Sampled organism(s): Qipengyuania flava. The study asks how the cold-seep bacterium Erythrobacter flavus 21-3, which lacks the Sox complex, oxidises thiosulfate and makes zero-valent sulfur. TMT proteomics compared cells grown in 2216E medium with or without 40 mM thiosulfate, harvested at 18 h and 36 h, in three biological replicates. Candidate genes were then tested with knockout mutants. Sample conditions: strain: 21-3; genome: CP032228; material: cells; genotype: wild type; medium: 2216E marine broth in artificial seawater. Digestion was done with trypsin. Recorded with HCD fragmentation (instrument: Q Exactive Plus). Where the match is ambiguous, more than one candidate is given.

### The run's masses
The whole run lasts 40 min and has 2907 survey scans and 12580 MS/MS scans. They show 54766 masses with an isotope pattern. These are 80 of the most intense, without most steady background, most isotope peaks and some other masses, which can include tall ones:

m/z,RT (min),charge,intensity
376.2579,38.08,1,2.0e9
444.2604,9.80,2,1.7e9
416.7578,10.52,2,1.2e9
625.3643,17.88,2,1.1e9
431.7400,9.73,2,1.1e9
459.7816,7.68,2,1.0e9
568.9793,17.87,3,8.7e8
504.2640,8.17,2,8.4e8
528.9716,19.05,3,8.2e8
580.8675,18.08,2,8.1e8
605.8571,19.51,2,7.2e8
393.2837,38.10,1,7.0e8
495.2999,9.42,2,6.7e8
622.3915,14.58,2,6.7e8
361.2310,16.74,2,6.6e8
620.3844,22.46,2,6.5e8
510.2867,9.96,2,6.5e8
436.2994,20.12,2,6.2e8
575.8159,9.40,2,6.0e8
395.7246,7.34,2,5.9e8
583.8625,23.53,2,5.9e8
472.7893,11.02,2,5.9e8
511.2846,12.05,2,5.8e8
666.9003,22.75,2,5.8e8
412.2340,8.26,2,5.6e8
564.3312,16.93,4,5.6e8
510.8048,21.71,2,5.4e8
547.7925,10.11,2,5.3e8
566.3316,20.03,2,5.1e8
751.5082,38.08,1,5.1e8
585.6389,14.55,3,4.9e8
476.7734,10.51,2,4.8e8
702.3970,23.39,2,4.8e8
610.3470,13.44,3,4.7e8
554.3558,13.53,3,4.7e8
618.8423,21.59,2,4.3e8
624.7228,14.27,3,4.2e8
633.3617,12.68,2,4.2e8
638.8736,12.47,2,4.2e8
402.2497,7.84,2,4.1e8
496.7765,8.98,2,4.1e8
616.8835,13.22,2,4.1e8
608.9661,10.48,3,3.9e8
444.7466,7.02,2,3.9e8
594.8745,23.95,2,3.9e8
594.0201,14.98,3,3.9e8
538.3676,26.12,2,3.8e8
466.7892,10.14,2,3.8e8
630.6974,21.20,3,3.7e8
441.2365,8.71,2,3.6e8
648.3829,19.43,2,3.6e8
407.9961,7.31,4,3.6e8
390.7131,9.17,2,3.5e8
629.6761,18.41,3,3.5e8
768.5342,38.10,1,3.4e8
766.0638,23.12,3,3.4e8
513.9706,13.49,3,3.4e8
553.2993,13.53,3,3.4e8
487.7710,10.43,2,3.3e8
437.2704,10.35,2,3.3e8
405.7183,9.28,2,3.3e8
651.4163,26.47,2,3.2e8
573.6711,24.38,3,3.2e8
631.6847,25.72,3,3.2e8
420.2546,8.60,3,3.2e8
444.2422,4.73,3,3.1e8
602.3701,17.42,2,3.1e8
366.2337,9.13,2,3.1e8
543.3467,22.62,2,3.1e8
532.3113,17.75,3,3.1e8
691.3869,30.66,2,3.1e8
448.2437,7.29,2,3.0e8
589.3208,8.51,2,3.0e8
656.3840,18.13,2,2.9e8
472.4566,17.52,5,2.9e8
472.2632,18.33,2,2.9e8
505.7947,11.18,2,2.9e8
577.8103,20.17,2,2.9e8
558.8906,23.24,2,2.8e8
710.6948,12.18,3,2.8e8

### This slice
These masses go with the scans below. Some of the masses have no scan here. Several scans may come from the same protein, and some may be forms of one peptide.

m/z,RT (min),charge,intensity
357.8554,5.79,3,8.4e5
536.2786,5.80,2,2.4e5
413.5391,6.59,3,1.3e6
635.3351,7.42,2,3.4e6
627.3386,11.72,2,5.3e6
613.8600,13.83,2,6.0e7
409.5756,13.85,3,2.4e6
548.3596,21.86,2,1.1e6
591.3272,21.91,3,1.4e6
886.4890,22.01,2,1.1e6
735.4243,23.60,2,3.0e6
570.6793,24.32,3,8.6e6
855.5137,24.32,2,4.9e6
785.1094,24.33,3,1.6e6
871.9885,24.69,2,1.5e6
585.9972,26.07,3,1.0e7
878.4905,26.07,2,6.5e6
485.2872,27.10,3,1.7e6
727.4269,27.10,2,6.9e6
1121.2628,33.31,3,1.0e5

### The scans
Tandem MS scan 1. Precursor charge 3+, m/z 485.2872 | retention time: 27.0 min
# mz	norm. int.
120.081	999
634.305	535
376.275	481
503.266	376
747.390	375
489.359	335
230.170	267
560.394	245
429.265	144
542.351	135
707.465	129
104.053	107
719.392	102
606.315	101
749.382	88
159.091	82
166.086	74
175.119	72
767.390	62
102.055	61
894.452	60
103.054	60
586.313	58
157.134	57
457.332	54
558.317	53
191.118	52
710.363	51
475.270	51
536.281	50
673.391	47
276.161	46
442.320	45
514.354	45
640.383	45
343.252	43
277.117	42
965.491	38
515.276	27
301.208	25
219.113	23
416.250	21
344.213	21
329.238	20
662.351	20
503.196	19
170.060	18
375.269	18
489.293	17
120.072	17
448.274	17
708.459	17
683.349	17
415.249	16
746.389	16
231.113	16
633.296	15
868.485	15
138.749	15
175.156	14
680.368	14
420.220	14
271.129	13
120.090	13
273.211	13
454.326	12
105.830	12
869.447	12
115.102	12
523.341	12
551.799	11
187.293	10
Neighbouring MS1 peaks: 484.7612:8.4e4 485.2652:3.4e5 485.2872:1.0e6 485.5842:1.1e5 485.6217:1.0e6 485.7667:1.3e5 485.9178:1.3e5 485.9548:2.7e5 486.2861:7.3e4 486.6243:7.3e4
Labelled peaks: 102.055 = imm. E | 104.053 = imm. M | 120.081 = imm. F | 191.118 = int(FA-CO) | 219.113 = int(FA) | 230.170 = intact tag | 376.275 = y1+ | 475.270 = a3+ | 489.359 = y2+ | 503.266 = b3+ | 560.394 = y3+ | 606.315 = a4+ | 634.305 = b4+ | 707.465 = y4+ | 719.392 = a5+ | 747.390 = b5+ | 894.452 = b6+ | 965.491 = b7+
Likeliest peptide: (tmt)-SGEMLFAIK(tmt)
Confidence: confident, 99%
Source protein: Lipoprotein (D0Y83_09430, A0A5P6NBS9, Qipengyuania flava)

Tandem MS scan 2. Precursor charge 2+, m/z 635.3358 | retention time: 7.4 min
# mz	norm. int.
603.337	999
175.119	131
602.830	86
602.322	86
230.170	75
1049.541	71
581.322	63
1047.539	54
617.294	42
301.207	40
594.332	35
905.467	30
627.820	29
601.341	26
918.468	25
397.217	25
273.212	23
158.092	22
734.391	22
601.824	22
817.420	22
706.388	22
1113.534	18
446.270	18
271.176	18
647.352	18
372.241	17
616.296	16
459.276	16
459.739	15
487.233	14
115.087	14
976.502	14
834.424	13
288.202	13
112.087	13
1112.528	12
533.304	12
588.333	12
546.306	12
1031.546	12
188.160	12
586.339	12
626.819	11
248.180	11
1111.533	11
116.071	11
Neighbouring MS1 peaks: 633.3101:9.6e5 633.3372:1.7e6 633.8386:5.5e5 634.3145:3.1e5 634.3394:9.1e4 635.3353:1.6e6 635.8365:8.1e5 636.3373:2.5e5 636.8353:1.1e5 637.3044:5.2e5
Labelled peaks: 112.087 = imm. R-NH3 | 158.092 = y1-NH3+ | 175.119 = y1+ | 230.170 = intact tag | 271.176 = y2-NH3+ | 273.212 = a1+ | 288.202 = y2+ | 301.207 = b1+ | 372.241 = b2+ | 459.276 = b3+ | 546.306 = b4+ | 603.337 = parent-CH4SO++ | 626.819 = parent-NH3++ | 647.352 = b5+ | 706.388 = a6+ | 734.391 = b6+ | 817.420 = b7-CH4SO+ | 834.424 = y8-CH4SO+ | 905.467 = y9-CH4SO+ | 918.468 = b8-CH4SO+
Likeliest peptide: (tmt)-AASSTSM(ox)TIR
Confidence: fairly confident, 90%
Source protein: Lipoprotein (D0Y83_09430, A0A5P6NBS9, Qipengyuania flava)

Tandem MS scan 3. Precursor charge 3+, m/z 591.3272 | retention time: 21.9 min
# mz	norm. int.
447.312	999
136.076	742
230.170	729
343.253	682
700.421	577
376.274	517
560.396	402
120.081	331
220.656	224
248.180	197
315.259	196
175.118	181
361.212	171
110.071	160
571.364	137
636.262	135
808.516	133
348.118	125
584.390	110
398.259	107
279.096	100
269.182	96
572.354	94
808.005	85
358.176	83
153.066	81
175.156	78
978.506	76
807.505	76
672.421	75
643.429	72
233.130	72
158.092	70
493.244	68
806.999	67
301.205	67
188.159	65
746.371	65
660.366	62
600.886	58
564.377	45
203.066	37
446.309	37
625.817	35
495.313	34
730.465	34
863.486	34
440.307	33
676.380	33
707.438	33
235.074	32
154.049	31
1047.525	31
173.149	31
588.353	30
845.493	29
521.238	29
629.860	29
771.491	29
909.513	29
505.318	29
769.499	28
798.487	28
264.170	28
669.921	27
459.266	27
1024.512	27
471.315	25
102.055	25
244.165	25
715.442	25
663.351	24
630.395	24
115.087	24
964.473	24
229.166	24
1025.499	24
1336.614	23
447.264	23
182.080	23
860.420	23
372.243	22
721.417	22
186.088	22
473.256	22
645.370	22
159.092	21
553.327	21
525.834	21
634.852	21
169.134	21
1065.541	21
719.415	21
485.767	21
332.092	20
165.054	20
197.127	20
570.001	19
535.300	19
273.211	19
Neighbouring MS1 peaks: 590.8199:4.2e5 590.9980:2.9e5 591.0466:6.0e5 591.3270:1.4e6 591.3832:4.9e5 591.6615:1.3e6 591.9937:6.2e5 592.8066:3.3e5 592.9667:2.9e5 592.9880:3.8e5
Labelled peaks: 136.076 = imm. Y | 203.066 = int(DS) | 230.170 = intact tag | 235.074 = int(SM(ox)) | 279.096 = int(YD) | 315.259 = a1+ | 343.253 = b1+ | 358.176 = int(PPY) | 376.274 = y1+ | 440.307 = b2+ | 447.312 = y2+ | 521.238 = int(PPYY) | 560.396 = y3+ | 636.262 = int(PPYYD) | 643.429 = y4-CH4SO+ | 700.421 = b4+ | 707.438 = y4+ | 730.465 = y5-CH4SO+ | 845.493 = y6-CH4SO+ | 863.486 = b5+ | 978.506 = b6+ | 1047.525 = b7-H2O+ | 1065.541 = b7+
Likeliest peptide: (tmt)-IPPYYDSM(ox)IAK(tmt)
Confidence: confident, 99%
Source protein: Biotin carboxylase (accC, A0A3T1CHK6, Qipengyuania flava)

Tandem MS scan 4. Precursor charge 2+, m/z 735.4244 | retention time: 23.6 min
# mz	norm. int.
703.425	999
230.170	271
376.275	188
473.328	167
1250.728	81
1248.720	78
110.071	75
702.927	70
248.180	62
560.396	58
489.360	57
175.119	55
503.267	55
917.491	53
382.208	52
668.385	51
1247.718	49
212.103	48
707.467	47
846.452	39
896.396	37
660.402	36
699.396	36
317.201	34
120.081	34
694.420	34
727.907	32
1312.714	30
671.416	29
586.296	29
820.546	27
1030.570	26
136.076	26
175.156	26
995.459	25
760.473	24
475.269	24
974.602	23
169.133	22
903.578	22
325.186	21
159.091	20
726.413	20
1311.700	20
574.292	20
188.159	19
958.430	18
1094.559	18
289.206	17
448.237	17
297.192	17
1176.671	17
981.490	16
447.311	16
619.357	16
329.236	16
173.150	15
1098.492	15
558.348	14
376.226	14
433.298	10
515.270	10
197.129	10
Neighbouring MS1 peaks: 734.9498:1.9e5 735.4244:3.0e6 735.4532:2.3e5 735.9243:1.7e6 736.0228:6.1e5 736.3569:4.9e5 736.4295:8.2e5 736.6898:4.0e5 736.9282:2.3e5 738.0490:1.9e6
Compared with scan 1, the neutral mass is about 15.99 Da heavier. Shared peaks include scan 1's b3+, y1+, y2+, y3+ and y4+. Moved by the same mass: scan 1's b7+ to 981.490.
Labelled peaks: 120.081 = imm. F | 230.170 = intact tag | 289.206 = a1+ | 317.201 = b1+ | 376.275 = y1+ | 475.269 = a3+ | 489.360 = y2+ | 503.267 = b3+ | 560.396 = y3+ | 703.425 = parent-CH4SO++ | 707.467 = y4+ | 726.413 = parent-H2O++ | 820.546 = y5+ | 846.452 = b6-CH4SO+ | 917.491 = b7-CH4SO+ | 981.490 = b7+ | 1030.570 = b8-CH4SO+ | 1094.559 = b8+
Likeliest peptide: (tmt)-SGEM(ox)LFAIK(tmt)
Confidence: confident, 99%
Source protein: Lipoprotein (D0Y83_09430, A0A5P6NBS9, Qipengyuania flava)

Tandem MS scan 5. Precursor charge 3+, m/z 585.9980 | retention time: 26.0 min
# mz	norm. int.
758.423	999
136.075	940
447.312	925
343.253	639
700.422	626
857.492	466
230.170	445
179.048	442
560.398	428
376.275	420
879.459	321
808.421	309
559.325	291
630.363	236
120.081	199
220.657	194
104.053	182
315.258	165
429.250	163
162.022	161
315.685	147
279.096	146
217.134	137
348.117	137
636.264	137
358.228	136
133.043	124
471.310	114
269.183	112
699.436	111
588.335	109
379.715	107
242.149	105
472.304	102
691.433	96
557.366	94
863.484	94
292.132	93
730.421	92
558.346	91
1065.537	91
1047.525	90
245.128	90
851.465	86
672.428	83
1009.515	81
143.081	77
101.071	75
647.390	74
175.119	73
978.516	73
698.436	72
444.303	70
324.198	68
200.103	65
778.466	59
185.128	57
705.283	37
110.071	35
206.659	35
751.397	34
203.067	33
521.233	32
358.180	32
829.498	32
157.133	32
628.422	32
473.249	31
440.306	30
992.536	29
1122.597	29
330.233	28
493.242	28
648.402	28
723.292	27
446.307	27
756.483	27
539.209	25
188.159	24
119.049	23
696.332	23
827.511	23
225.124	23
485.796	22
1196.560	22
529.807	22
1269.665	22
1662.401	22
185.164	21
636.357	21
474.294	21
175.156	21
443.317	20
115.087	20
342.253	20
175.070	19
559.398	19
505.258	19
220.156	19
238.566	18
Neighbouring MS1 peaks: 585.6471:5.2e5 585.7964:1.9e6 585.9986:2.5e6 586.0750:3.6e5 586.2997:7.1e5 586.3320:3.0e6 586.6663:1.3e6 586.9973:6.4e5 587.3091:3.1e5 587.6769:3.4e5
Compared with scan 3, this peptide measures about 15.99 Da lighter. Shared peaks include that scan's b2+, b4+, b5+, b6+, b7+, y1+, y2+ and y3+. Moved by the same mass: that scan's y4+ to 691.433.
Labelled peaks: 104.053 = imm. M | 136.075 = imm. Y | 230.170 = intact tag | 315.258 = a1+ | 343.253 = b1+ | 376.275 = y1+ | 440.306 = b2+ | 447.312 = y2+ | 539.209 = int(PYYD) | 560.398 = y3+ | 636.264 = int(PPYYD) | 672.428 = a4+ | 691.433 = y4+ | 700.422 = b4+ | 723.292 = int(PPYYDS) | 778.466 = y5+ | 863.484 = b5+ | 978.516 = b6+ | 1047.525 = b7-H2O+ | 1065.537 = b7+
Likeliest peptide: (tmt)-IPPYYDSMIAK(tmt)
Confidence: confident, 99%
Source protein: Biotin carboxylase (accC, A0A3T1CHK6, Qipengyuania flava)

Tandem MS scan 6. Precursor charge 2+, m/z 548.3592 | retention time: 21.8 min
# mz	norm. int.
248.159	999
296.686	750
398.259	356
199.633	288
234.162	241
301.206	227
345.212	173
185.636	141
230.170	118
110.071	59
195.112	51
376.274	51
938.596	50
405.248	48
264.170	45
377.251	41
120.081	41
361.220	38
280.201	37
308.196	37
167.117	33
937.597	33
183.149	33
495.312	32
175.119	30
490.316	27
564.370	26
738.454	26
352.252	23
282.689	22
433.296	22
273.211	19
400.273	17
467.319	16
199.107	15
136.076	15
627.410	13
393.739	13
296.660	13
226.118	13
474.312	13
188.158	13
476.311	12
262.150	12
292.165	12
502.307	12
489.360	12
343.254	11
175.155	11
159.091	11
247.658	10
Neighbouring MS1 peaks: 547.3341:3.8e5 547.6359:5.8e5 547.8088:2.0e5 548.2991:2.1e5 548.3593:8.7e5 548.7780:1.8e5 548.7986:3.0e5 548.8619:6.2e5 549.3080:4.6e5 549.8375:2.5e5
Labelled peaks: nothing assigned
Likeliest peptide: no confident match

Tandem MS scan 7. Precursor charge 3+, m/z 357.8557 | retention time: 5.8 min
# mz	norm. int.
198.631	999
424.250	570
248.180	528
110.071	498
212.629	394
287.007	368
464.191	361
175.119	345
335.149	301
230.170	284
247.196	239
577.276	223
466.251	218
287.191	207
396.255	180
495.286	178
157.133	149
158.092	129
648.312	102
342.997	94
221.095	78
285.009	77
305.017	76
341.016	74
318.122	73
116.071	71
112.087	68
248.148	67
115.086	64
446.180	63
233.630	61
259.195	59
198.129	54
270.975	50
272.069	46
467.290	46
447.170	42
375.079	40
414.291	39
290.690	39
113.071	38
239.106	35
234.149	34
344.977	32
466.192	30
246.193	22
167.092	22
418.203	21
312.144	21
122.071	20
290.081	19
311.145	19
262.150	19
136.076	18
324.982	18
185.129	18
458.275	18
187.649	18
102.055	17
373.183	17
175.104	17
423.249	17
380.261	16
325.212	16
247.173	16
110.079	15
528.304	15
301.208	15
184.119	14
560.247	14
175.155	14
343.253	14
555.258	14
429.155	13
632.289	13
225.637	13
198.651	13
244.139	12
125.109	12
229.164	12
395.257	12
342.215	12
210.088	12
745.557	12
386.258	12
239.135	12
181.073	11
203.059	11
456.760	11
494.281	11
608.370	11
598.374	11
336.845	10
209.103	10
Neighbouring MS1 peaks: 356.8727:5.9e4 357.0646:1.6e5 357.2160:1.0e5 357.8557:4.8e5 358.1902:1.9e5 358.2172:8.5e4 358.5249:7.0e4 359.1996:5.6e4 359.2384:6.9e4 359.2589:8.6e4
Labelled peaks: 102.055 = imm. E | 110.071 = imm. H | 112.087 = imm. R-NH3 | 157.133 = int(AI-CO) | 158.092 = y1-NH3+ | 175.119 = y1+ | 185.129 = int(AI) | 209.103 = int(HA) | 212.629 = b2++ | 230.170 = intact tag | 248.148 = b3++ | 259.195 = a1+ | 272.069 = int(EC(cam)-H2O) | 287.191 = b1+ | 290.081 = int(EC(cam)) | 318.122 = y2-NH3+ | 335.149 = y2+ | 396.255 = a2+ | 424.250 = b2+ | 446.180 = y3-H2O+ | 447.170 = y3-NH3+ | 464.191 = y3+ | 467.290 = a3+ | 495.286 = b3+ | 560.247 = y4-NH3+ | 577.276 = y4+ | 608.370 = b4+ | 648.312 = y5+
Likeliest peptide: (tmt)-GHAIEC(cam)R
Confidence: confident, 99%
Source protein: Biotin carboxylase (accC, A0A3T1CHK6, Qipengyuania flava)

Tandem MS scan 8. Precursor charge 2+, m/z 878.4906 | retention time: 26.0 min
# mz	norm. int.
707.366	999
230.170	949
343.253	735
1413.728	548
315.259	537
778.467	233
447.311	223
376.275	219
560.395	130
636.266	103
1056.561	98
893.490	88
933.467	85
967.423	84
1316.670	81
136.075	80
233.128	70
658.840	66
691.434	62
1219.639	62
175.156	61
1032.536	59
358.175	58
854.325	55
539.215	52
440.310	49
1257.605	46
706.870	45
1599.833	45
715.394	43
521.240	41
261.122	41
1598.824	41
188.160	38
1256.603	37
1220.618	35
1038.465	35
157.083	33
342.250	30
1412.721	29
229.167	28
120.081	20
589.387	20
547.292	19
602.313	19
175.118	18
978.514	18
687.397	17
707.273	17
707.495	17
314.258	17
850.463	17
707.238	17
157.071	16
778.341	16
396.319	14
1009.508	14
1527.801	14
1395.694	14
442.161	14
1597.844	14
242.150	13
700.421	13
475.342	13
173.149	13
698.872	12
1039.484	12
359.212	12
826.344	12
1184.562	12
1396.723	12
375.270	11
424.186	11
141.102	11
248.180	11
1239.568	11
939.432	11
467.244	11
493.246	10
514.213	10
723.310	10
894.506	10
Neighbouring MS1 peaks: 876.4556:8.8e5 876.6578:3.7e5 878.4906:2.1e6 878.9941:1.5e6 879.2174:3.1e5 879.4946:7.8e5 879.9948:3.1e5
The same neutral mass as scan 5, in a different charge state and at about the same time. Shared peaks include that scan's b2+, b4+, b6+, y1+, y2+, y3+, y4+ and y5+.
Labelled peaks: 136.075 = imm. Y | 230.170 = intact tag | 233.128 = int(PY-CO) | 261.122 = int(PY) | 315.259 = a1+ | 343.253 = b1+ | 358.175 = int(PPY) | 376.275 = y1+ | 424.186 = int(PYY) | 440.310 = b2+ | 442.161 = int(YYD) | 447.311 = y2+ | 521.240 = int(PPYY) | 539.215 = int(PYYD) | 560.395 = y3+ | 636.266 = int(PPYYD) | 658.840 = y9++ | 691.434 = y4+ | 700.421 = b4+ | 707.366 = y10++ | 778.467 = y5+ | 893.490 = y6+ | 978.514 = b6+ | 1056.561 = y7+ | 1316.670 = y9+ | 1413.728 = y10+
Likeliest peptide: (tmt)-IPPYYDSMIAK(tmt)
Confidence: confident, 99%
Source protein: Biotin carboxylase (accC, A0A3T1CHK6, Qipengyuania flava)

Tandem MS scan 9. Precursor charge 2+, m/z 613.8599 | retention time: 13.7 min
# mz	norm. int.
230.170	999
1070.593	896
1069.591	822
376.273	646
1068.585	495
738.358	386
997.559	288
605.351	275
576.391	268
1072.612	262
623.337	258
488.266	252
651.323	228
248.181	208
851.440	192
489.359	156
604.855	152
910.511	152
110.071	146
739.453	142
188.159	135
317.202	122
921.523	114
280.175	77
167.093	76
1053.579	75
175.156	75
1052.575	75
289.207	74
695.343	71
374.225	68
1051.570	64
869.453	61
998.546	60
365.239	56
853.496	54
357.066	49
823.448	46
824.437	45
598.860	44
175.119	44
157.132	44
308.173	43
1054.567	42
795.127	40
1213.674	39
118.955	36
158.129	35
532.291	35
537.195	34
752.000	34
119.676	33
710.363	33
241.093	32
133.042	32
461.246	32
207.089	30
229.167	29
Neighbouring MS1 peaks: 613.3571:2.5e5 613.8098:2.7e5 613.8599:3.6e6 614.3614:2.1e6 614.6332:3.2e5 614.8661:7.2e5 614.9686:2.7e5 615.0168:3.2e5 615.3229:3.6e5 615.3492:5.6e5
Labelled peaks: 230.170 = intact tag | 289.207 = a1+ | 317.202 = b1+ | 374.225 = b2+ | 376.273 = y1+ | 488.266 = b3+ | 489.359 = y2+ | 576.391 = y3+ | 604.855 = parent-H2O++ | 605.351 = parent-NH3++ | 623.337 = a4+ | 651.323 = b4+ | 710.363 = a5+ | 738.358 = b5+ | 739.453 = y4+ | 823.448 = a6+ | 851.440 = b6+ | 853.496 = y5+ | 910.511 = y6+
Likeliest peptide: (tmt)-SGNYSIK(tmt)
Confidence: confident, 99%
Source protein: Biotin carboxylase (accC, A0A3T1CHK6, Qipengyuania flava)

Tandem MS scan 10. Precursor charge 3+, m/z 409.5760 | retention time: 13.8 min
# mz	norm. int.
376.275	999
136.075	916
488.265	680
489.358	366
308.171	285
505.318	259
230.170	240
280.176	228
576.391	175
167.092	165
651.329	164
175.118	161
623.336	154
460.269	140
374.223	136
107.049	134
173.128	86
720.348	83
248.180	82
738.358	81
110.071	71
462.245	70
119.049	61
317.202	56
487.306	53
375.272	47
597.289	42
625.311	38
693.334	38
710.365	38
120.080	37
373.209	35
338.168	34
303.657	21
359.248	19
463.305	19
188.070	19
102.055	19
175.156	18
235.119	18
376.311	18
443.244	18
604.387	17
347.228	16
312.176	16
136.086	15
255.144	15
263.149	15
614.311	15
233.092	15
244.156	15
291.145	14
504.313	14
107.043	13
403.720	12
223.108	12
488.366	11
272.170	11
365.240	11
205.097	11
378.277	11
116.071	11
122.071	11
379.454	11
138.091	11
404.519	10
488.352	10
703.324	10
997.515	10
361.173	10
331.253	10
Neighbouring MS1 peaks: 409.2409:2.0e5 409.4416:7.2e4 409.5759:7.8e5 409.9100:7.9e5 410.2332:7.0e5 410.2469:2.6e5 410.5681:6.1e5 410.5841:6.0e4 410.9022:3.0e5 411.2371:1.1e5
Same neutral mass as scan 9, in a different charge state and at about the same time. Shared peaks include that scan's b1+, b2+, b3+, b4+, b5+, y1+, y2+ and y3+.
Labelled peaks: 136.075 = imm. Y | 230.170 = intact tag | 317.202 = b1+ | 359.248 = y1-NH3+ | 374.223 = b2+ | 376.275 = y1+ | 460.269 = a3+ | 488.265 = b3+ | 489.358 = y2+ | 576.391 = y3+ | 623.336 = a4+ | 651.329 = b4+ | 710.365 = a5+ | 720.348 = b5-H2O+ | 738.358 = b5+
Likeliest peptide: (tmt)-SGNYSIK(tmt)
Confidence: confident, 99%
Source protein: Biotin carboxylase (accC, A0A3T1CHK6, Qipengyuania flava)

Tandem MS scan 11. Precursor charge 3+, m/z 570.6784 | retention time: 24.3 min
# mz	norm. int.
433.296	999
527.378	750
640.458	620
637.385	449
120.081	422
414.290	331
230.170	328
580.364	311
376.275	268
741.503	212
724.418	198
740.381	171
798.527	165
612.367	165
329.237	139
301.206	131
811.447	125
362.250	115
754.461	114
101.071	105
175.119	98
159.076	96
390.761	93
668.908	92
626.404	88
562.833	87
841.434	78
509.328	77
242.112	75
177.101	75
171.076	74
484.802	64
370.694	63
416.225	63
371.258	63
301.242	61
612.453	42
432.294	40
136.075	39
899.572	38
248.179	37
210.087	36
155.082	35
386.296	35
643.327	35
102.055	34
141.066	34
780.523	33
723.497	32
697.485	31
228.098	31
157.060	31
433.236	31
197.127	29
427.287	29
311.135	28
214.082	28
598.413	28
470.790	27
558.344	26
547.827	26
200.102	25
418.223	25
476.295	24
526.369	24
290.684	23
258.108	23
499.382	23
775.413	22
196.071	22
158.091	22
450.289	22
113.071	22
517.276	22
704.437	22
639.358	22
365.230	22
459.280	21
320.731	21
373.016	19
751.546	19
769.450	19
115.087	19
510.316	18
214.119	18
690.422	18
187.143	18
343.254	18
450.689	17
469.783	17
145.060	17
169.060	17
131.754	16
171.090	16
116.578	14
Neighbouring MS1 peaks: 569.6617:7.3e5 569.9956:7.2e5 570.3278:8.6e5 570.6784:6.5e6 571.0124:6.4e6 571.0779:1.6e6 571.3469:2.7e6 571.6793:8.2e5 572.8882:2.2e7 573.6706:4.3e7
Labelled peaks: 120.081 = imm. F | 141.066 = int(TG-H2O) | 145.060 = int(SG) | 159.076 = int(TG) | 230.170 = intact tag | 290.684 = y3++ | 301.206 = b1+ | 376.275 = y1+ | 386.296 = a2+ | 414.290 = b2+ | 433.296 = y2+ | 499.382 = a3+ | 527.378 = b3+ | 580.364 = y3+ | 637.385 = y4+ | 640.458 = b4+ | 723.497 = b5-H2O+ | 724.418 = y5+ | 741.503 = b5+ | 780.523 = b6-H2O+ | 798.527 = b6+ | 811.447 = y6+ | 899.572 = b7+
Likeliest peptide: (tmt)-AILITGTSSGFGK(tmt)
Confidence: confident, 99%
Source protein: SDR family oxidoreductase (D0Y83_10500, A0A5P6NEN0, Qipengyuania flava)

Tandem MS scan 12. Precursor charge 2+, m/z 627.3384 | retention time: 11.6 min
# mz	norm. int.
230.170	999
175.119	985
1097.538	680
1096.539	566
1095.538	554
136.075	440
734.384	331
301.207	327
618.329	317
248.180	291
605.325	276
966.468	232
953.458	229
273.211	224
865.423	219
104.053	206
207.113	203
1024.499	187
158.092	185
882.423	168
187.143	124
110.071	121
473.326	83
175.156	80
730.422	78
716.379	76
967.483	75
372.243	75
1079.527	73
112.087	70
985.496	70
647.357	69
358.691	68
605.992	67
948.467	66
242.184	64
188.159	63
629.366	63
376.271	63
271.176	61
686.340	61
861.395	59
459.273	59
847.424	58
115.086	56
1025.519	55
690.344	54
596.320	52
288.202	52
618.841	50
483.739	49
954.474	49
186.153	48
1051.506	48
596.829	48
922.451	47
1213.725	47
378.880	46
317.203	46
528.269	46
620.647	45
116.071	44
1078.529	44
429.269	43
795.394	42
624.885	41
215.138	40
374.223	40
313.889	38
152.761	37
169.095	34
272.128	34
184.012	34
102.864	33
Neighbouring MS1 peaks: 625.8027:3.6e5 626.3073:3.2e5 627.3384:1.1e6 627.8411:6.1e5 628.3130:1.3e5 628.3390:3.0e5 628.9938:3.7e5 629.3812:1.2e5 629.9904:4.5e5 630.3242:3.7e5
Against scan 2, the neutral mass is about 15.99 Da lighter. The peaks in common include scan 2's b1+, b2+, b3+, b5+, b6+, y1+ and y2+.
Labelled peaks: 104.053 = imm. M | 112.087 = imm. R-NH3 | 158.092 = y1-NH3+ | 175.119 = y1+ | 230.170 = intact tag | 271.176 = y2-NH3+ | 273.211 = a1+ | 288.202 = y2+ | 301.207 = b1+ | 372.243 = b2+ | 459.273 = b3+ | 618.329 = parent-H2O++ | 647.357 = b5+ | 690.344 = y6-H2O+ | 716.379 = b6-H2O+ | 734.384 = b6+ | 795.394 = y7+ | 847.424 = b7-H2O+ | 865.423 = b7+ | 882.423 = y8+ | 948.467 = b8-H2O+ | 953.458 = y9+ | 966.468 = b8+
Likeliest peptide: (tmt)-AASSTSMTIR
Confidence: confident, 99%
Source protein: Lipoprotein (D0Y83_09430, A0A5P6NBS9, Qipengyuania flava)

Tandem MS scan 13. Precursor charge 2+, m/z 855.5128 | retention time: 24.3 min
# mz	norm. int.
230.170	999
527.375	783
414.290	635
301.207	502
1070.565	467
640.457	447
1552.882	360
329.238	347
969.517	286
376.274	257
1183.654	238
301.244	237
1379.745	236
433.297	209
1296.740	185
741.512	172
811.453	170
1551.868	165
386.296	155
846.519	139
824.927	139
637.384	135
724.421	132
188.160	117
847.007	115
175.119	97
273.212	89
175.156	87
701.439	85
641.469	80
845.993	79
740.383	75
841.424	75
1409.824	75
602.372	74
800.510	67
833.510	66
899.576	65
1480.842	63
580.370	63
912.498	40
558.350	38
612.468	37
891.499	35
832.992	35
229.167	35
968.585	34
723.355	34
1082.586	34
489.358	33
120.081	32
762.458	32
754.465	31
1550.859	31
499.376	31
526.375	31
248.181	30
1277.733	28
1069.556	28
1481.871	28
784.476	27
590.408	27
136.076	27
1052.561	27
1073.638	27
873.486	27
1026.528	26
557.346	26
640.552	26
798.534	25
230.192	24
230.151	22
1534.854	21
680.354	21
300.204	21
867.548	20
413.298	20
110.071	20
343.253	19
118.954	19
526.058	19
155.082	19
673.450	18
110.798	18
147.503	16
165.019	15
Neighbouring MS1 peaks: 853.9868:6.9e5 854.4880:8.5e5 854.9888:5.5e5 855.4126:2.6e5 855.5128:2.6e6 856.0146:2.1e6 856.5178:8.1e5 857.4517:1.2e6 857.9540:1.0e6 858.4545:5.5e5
Same neutral mass as scan 11, in a different charge state and at about the same time. Recurring here: that scan's b6+, b7+, y1+, y2+, y3+, y4+, y5+ and y6+.
Labelled peaks: 120.081 = imm. F | 230.170 = intact tag | 273.212 = a1+ | 301.207 = b1+ | 376.274 = y1+ | 386.296 = a2+ | 414.290 = b2+ | 433.297 = y2+ | 499.376 = a3+ | 527.375 = b3+ | 580.370 = y3+ | 612.468 = a4+ | 637.384 = y4+ | 640.457 = b4+ | 724.421 = y5+ | 741.512 = b5+ | 798.534 = b6+ | 811.453 = y6+ | 846.519 = parent-H2O++ | 847.007 = parent-NH3++ | 899.576 = b7+ | 912.498 = y7+ | 968.585 = b8-H2O+ | 969.517 = y8+ | 1052.561 = y9-H2O+ | 1070.565 = y9+ | 1073.638 = b9+ | 1183.654 = y10+ | 1277.733 = b11+ | 1296.740 = y11+ | 1409.824 = y12+
Likeliest peptide: (tmt)-AILITGTSSGFGK(tmt)
Confidence: confident, 99%
Source protein: SDR family oxidoreductase (D0Y83_10500, A0A5P6NEN0, Qipengyuania flava)

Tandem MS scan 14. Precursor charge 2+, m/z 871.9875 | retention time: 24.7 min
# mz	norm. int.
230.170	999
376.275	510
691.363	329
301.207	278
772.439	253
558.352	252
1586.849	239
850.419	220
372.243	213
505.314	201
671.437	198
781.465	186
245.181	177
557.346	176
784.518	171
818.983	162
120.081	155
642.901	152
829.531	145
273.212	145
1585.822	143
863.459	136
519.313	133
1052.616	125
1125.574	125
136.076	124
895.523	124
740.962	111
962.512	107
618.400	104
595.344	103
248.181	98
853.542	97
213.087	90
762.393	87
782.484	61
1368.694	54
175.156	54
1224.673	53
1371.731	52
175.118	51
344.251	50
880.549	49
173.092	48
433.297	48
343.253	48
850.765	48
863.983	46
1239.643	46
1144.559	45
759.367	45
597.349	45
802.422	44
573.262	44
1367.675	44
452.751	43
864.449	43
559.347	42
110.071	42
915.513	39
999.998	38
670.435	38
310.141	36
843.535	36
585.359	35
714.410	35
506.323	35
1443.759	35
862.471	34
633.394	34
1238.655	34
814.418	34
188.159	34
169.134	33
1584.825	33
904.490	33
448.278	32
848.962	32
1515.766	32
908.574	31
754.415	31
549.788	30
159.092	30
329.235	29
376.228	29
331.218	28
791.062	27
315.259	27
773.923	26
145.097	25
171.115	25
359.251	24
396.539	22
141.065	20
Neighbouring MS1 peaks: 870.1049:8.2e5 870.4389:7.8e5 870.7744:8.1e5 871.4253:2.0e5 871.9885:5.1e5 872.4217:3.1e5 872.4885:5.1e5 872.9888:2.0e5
Labelled peaks: 120.081 = imm. F | 136.076 = imm. Y | 230.170 = intact tag | 273.212 = a1+ | 301.207 = b1+ | 344.251 = a2+ | 359.251 = y1-NH3+ | 372.243 = b2+ | 376.275 = y1+ | 505.314 = y2+ | 519.313 = b3+ | 618.400 = y3+ | 691.363 = b5+ | 762.393 = b6+ | 781.465 = y4+ | 962.512 = b8+ | 1052.616 = y7+ | 1125.574 = b9+ | 1224.673 = y9+ | 1238.655 = b10+ | 1371.731 = y10+
Likeliest peptide: (tmt)-AAFGDATVYIEK(tmt)
Confidence: confident, 99%
Source protein: Biotin carboxylase (accC, A0A3T1CHK6, Qipengyuania flava)

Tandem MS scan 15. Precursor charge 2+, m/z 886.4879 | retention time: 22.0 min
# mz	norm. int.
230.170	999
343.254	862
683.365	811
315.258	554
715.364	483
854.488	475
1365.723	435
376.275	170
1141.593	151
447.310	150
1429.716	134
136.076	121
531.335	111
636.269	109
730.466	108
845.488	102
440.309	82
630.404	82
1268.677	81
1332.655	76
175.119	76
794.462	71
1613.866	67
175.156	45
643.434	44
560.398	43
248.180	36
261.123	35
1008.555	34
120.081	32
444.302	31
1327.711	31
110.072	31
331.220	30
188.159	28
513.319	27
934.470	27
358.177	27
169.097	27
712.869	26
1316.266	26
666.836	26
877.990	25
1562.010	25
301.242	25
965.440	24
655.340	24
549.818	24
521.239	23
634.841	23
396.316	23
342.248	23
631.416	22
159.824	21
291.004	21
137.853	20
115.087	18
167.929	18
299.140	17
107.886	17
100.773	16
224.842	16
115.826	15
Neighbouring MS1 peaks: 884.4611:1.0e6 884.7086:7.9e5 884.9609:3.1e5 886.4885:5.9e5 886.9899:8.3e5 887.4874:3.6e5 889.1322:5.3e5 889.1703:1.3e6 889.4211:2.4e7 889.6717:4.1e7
Same neutral mass as scan 3, at another charge and at about the same time. Recurring here: scan 3's b1+, b2+, y1+, y2+ and y3+.
Labelled peaks: 136.076 = imm. Y | 230.170 = intact tag | 315.258 = a1+ | 343.254 = b1+ | 358.177 = int(PPY) | 376.275 = y1+ | 440.309 = b2+ | 447.310 = y2+ | 521.239 = int(PPYY) | 560.398 = y3+ | 634.841 = y9-CH4SO++ | 636.269 = int(PPYYD) | 643.434 = y4-CH4SO+ | 666.836 = y9++ | 683.365 = y10-CH4SO++ | 715.364 = y10++ | 730.466 = y5-CH4SO+ | 794.462 = y5+ | 845.488 = y6-CH4SO+ | 854.488 = parent-CH4SO++ | 1008.555 = y7-CH4SO+ | 1268.677 = y9-CH4SO+ | 1332.655 = y9+ | 1365.723 = y10-CH4SO+ | 1429.716 = y10+
Likeliest peptide: (tmt)-IPPYYDSM(ox)IAK(tmt)
Confidence: confident, 99%
Source protein: Biotin carboxylase (accC, A0A3T1CHK6, Qipengyuania flava)

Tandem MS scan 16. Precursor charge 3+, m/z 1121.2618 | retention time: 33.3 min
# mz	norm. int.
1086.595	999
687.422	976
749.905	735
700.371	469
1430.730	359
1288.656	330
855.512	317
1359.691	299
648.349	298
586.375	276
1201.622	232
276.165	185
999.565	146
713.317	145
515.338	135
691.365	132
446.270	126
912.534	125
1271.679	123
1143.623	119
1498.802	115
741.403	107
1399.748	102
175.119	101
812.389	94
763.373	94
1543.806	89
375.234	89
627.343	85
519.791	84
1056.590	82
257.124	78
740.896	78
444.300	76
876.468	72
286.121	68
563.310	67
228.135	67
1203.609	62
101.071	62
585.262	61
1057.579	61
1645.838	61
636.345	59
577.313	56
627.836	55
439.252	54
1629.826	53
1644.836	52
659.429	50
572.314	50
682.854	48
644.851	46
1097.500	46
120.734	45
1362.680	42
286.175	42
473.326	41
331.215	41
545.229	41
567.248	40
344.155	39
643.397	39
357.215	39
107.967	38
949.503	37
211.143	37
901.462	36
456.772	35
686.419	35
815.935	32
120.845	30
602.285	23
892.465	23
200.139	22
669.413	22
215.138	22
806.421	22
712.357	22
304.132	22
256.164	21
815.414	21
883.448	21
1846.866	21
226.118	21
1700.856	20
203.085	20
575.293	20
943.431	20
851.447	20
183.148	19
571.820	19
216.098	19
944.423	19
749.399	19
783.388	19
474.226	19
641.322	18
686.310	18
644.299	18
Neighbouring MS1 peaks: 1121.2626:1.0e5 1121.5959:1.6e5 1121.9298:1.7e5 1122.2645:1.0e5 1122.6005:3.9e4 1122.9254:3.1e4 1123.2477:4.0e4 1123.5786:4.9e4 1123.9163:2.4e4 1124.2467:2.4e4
Labelled peaks: 101.071 = imm. Q | 175.119 = y1+ | 183.148 = int(PL-CO) | 200.139 = int(QV-CO) | 203.085 = int(AM) | 211.143 = int(PL) | 215.138 = int(TL) | 216.098 = int(SQ) | 226.118 = int(PAG) | 228.135 = int(QV) | 256.164 = int(LAA) | 257.124 = int(QQ) | 276.165 = y2+ | 286.175 = int(ATL) | 331.215 = b1+ | 344.155 = int(SQQ) | 357.215 = int(LAAT) | 375.234 = y3+ | 439.252 = int(DPLL) | 444.300 = b2+ | 446.270 = y4+ | 515.338 = b3+ | 577.313 = y5+ | 586.375 = b4+ | 648.349 = y6+ | 659.429 = a5+ | 669.413 = b5-H2O+ | 687.422 = b5+ | 763.373 = y7+ | 855.512 = b7+ | 912.534 = b8+ | 999.565 = b9+ | 1056.590 = b10+ | 1086.595 = y10+ | 1143.623 = b11+ | 1201.622 = y11+ | 1271.679 = b12+ | 1288.656 = y12+ | 1359.691 = y13+ | 1399.748 = b13+ | 1430.730 = y14+ | 1498.802 = b14+ | 1543.806 = y15+ | 1645.838 = b15+
Likeliest peptide: (tmt)-TLAATPAGSGSQQVM(ox)ATLAASDPLLDAMAVTR isolated at M+1
Confidence: fairly confident, 90%
Source protein: Lipoprotein (D0Y83_09430, A0A5P6NBS9, Qipengyuania flava)

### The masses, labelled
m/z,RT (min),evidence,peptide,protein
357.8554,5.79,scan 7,(tmt)-GHAIEC(cam)R,accC
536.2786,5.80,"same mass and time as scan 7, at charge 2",(tmt)-GHAIEC(cam)R,accC
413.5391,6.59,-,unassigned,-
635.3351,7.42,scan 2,(tmt)-AASSTSM(ox)TIR,Lipoprotein (A0A5P6NBS9)
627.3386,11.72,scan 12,(tmt)-AASSTSMTIR,Lipoprotein (A0A5P6NBS9)
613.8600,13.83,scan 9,(tmt)-SGNYSIK(tmt),accC
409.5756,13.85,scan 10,(tmt)-SGNYSIK(tmt),accC
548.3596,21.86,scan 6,unassigned,-
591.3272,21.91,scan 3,(tmt)-IPPYYDSM(ox)IAK(tmt),accC
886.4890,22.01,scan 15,(tmt)-IPPYYDSM(ox)IAK(tmt),accC
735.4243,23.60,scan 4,(tmt)-SGEM(ox)LFAIK(tmt),Lipoprotein (A0A5P6NBS9)
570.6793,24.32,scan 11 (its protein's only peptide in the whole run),(tmt)-AILITGTSSGFGK(tmt),SDR family oxidoreductase (A0A5P6NEN0) (rests on one peptide)
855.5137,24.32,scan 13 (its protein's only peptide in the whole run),(tmt)-AILITGTSSGFGK(tmt),SDR family oxidoreductase (A0A5P6NEN0) (rests on one peptide)
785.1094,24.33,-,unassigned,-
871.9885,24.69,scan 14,(tmt)-AAFGDATVYIEK(tmt),accC
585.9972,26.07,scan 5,(tmt)-IPPYYDSMIAK(tmt),accC
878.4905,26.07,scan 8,(tmt)-IPPYYDSMIAK(tmt),accC
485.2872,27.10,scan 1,(tmt)-SGEMLFAIK(tmt),Lipoprotein (A0A5P6NBS9)
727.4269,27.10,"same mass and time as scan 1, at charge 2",(tmt)-SGEMLFAIK(tmt),Lipoprotein (A0A5P6NBS9)
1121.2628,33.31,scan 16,(tmt)-TLAATPAGSGSQQVM(ox)ATLAASDPLLDAMAVTR isolated at M+1,Lipoprotein (A0A5P6NBS9)

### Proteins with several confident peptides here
- Scans 1, 2, 4, 12 and 16: 3 peptides of Lipoprotein (D0Y83_09430, A0A5P6NBS9, Qipengyuania flava). These scans cover residues 83-91, 107-116 and 123-154 of its 183 residues.
- Scans 3, 5, 7, 8, 9, 10, 14 and 15: 4 peptides of Biotin carboxylase (accC, A0A3T1CHK6, Qipengyuania flava). These scans cover residues 191-202, 332-338, 377-387 and 432-438 of its 449 residues.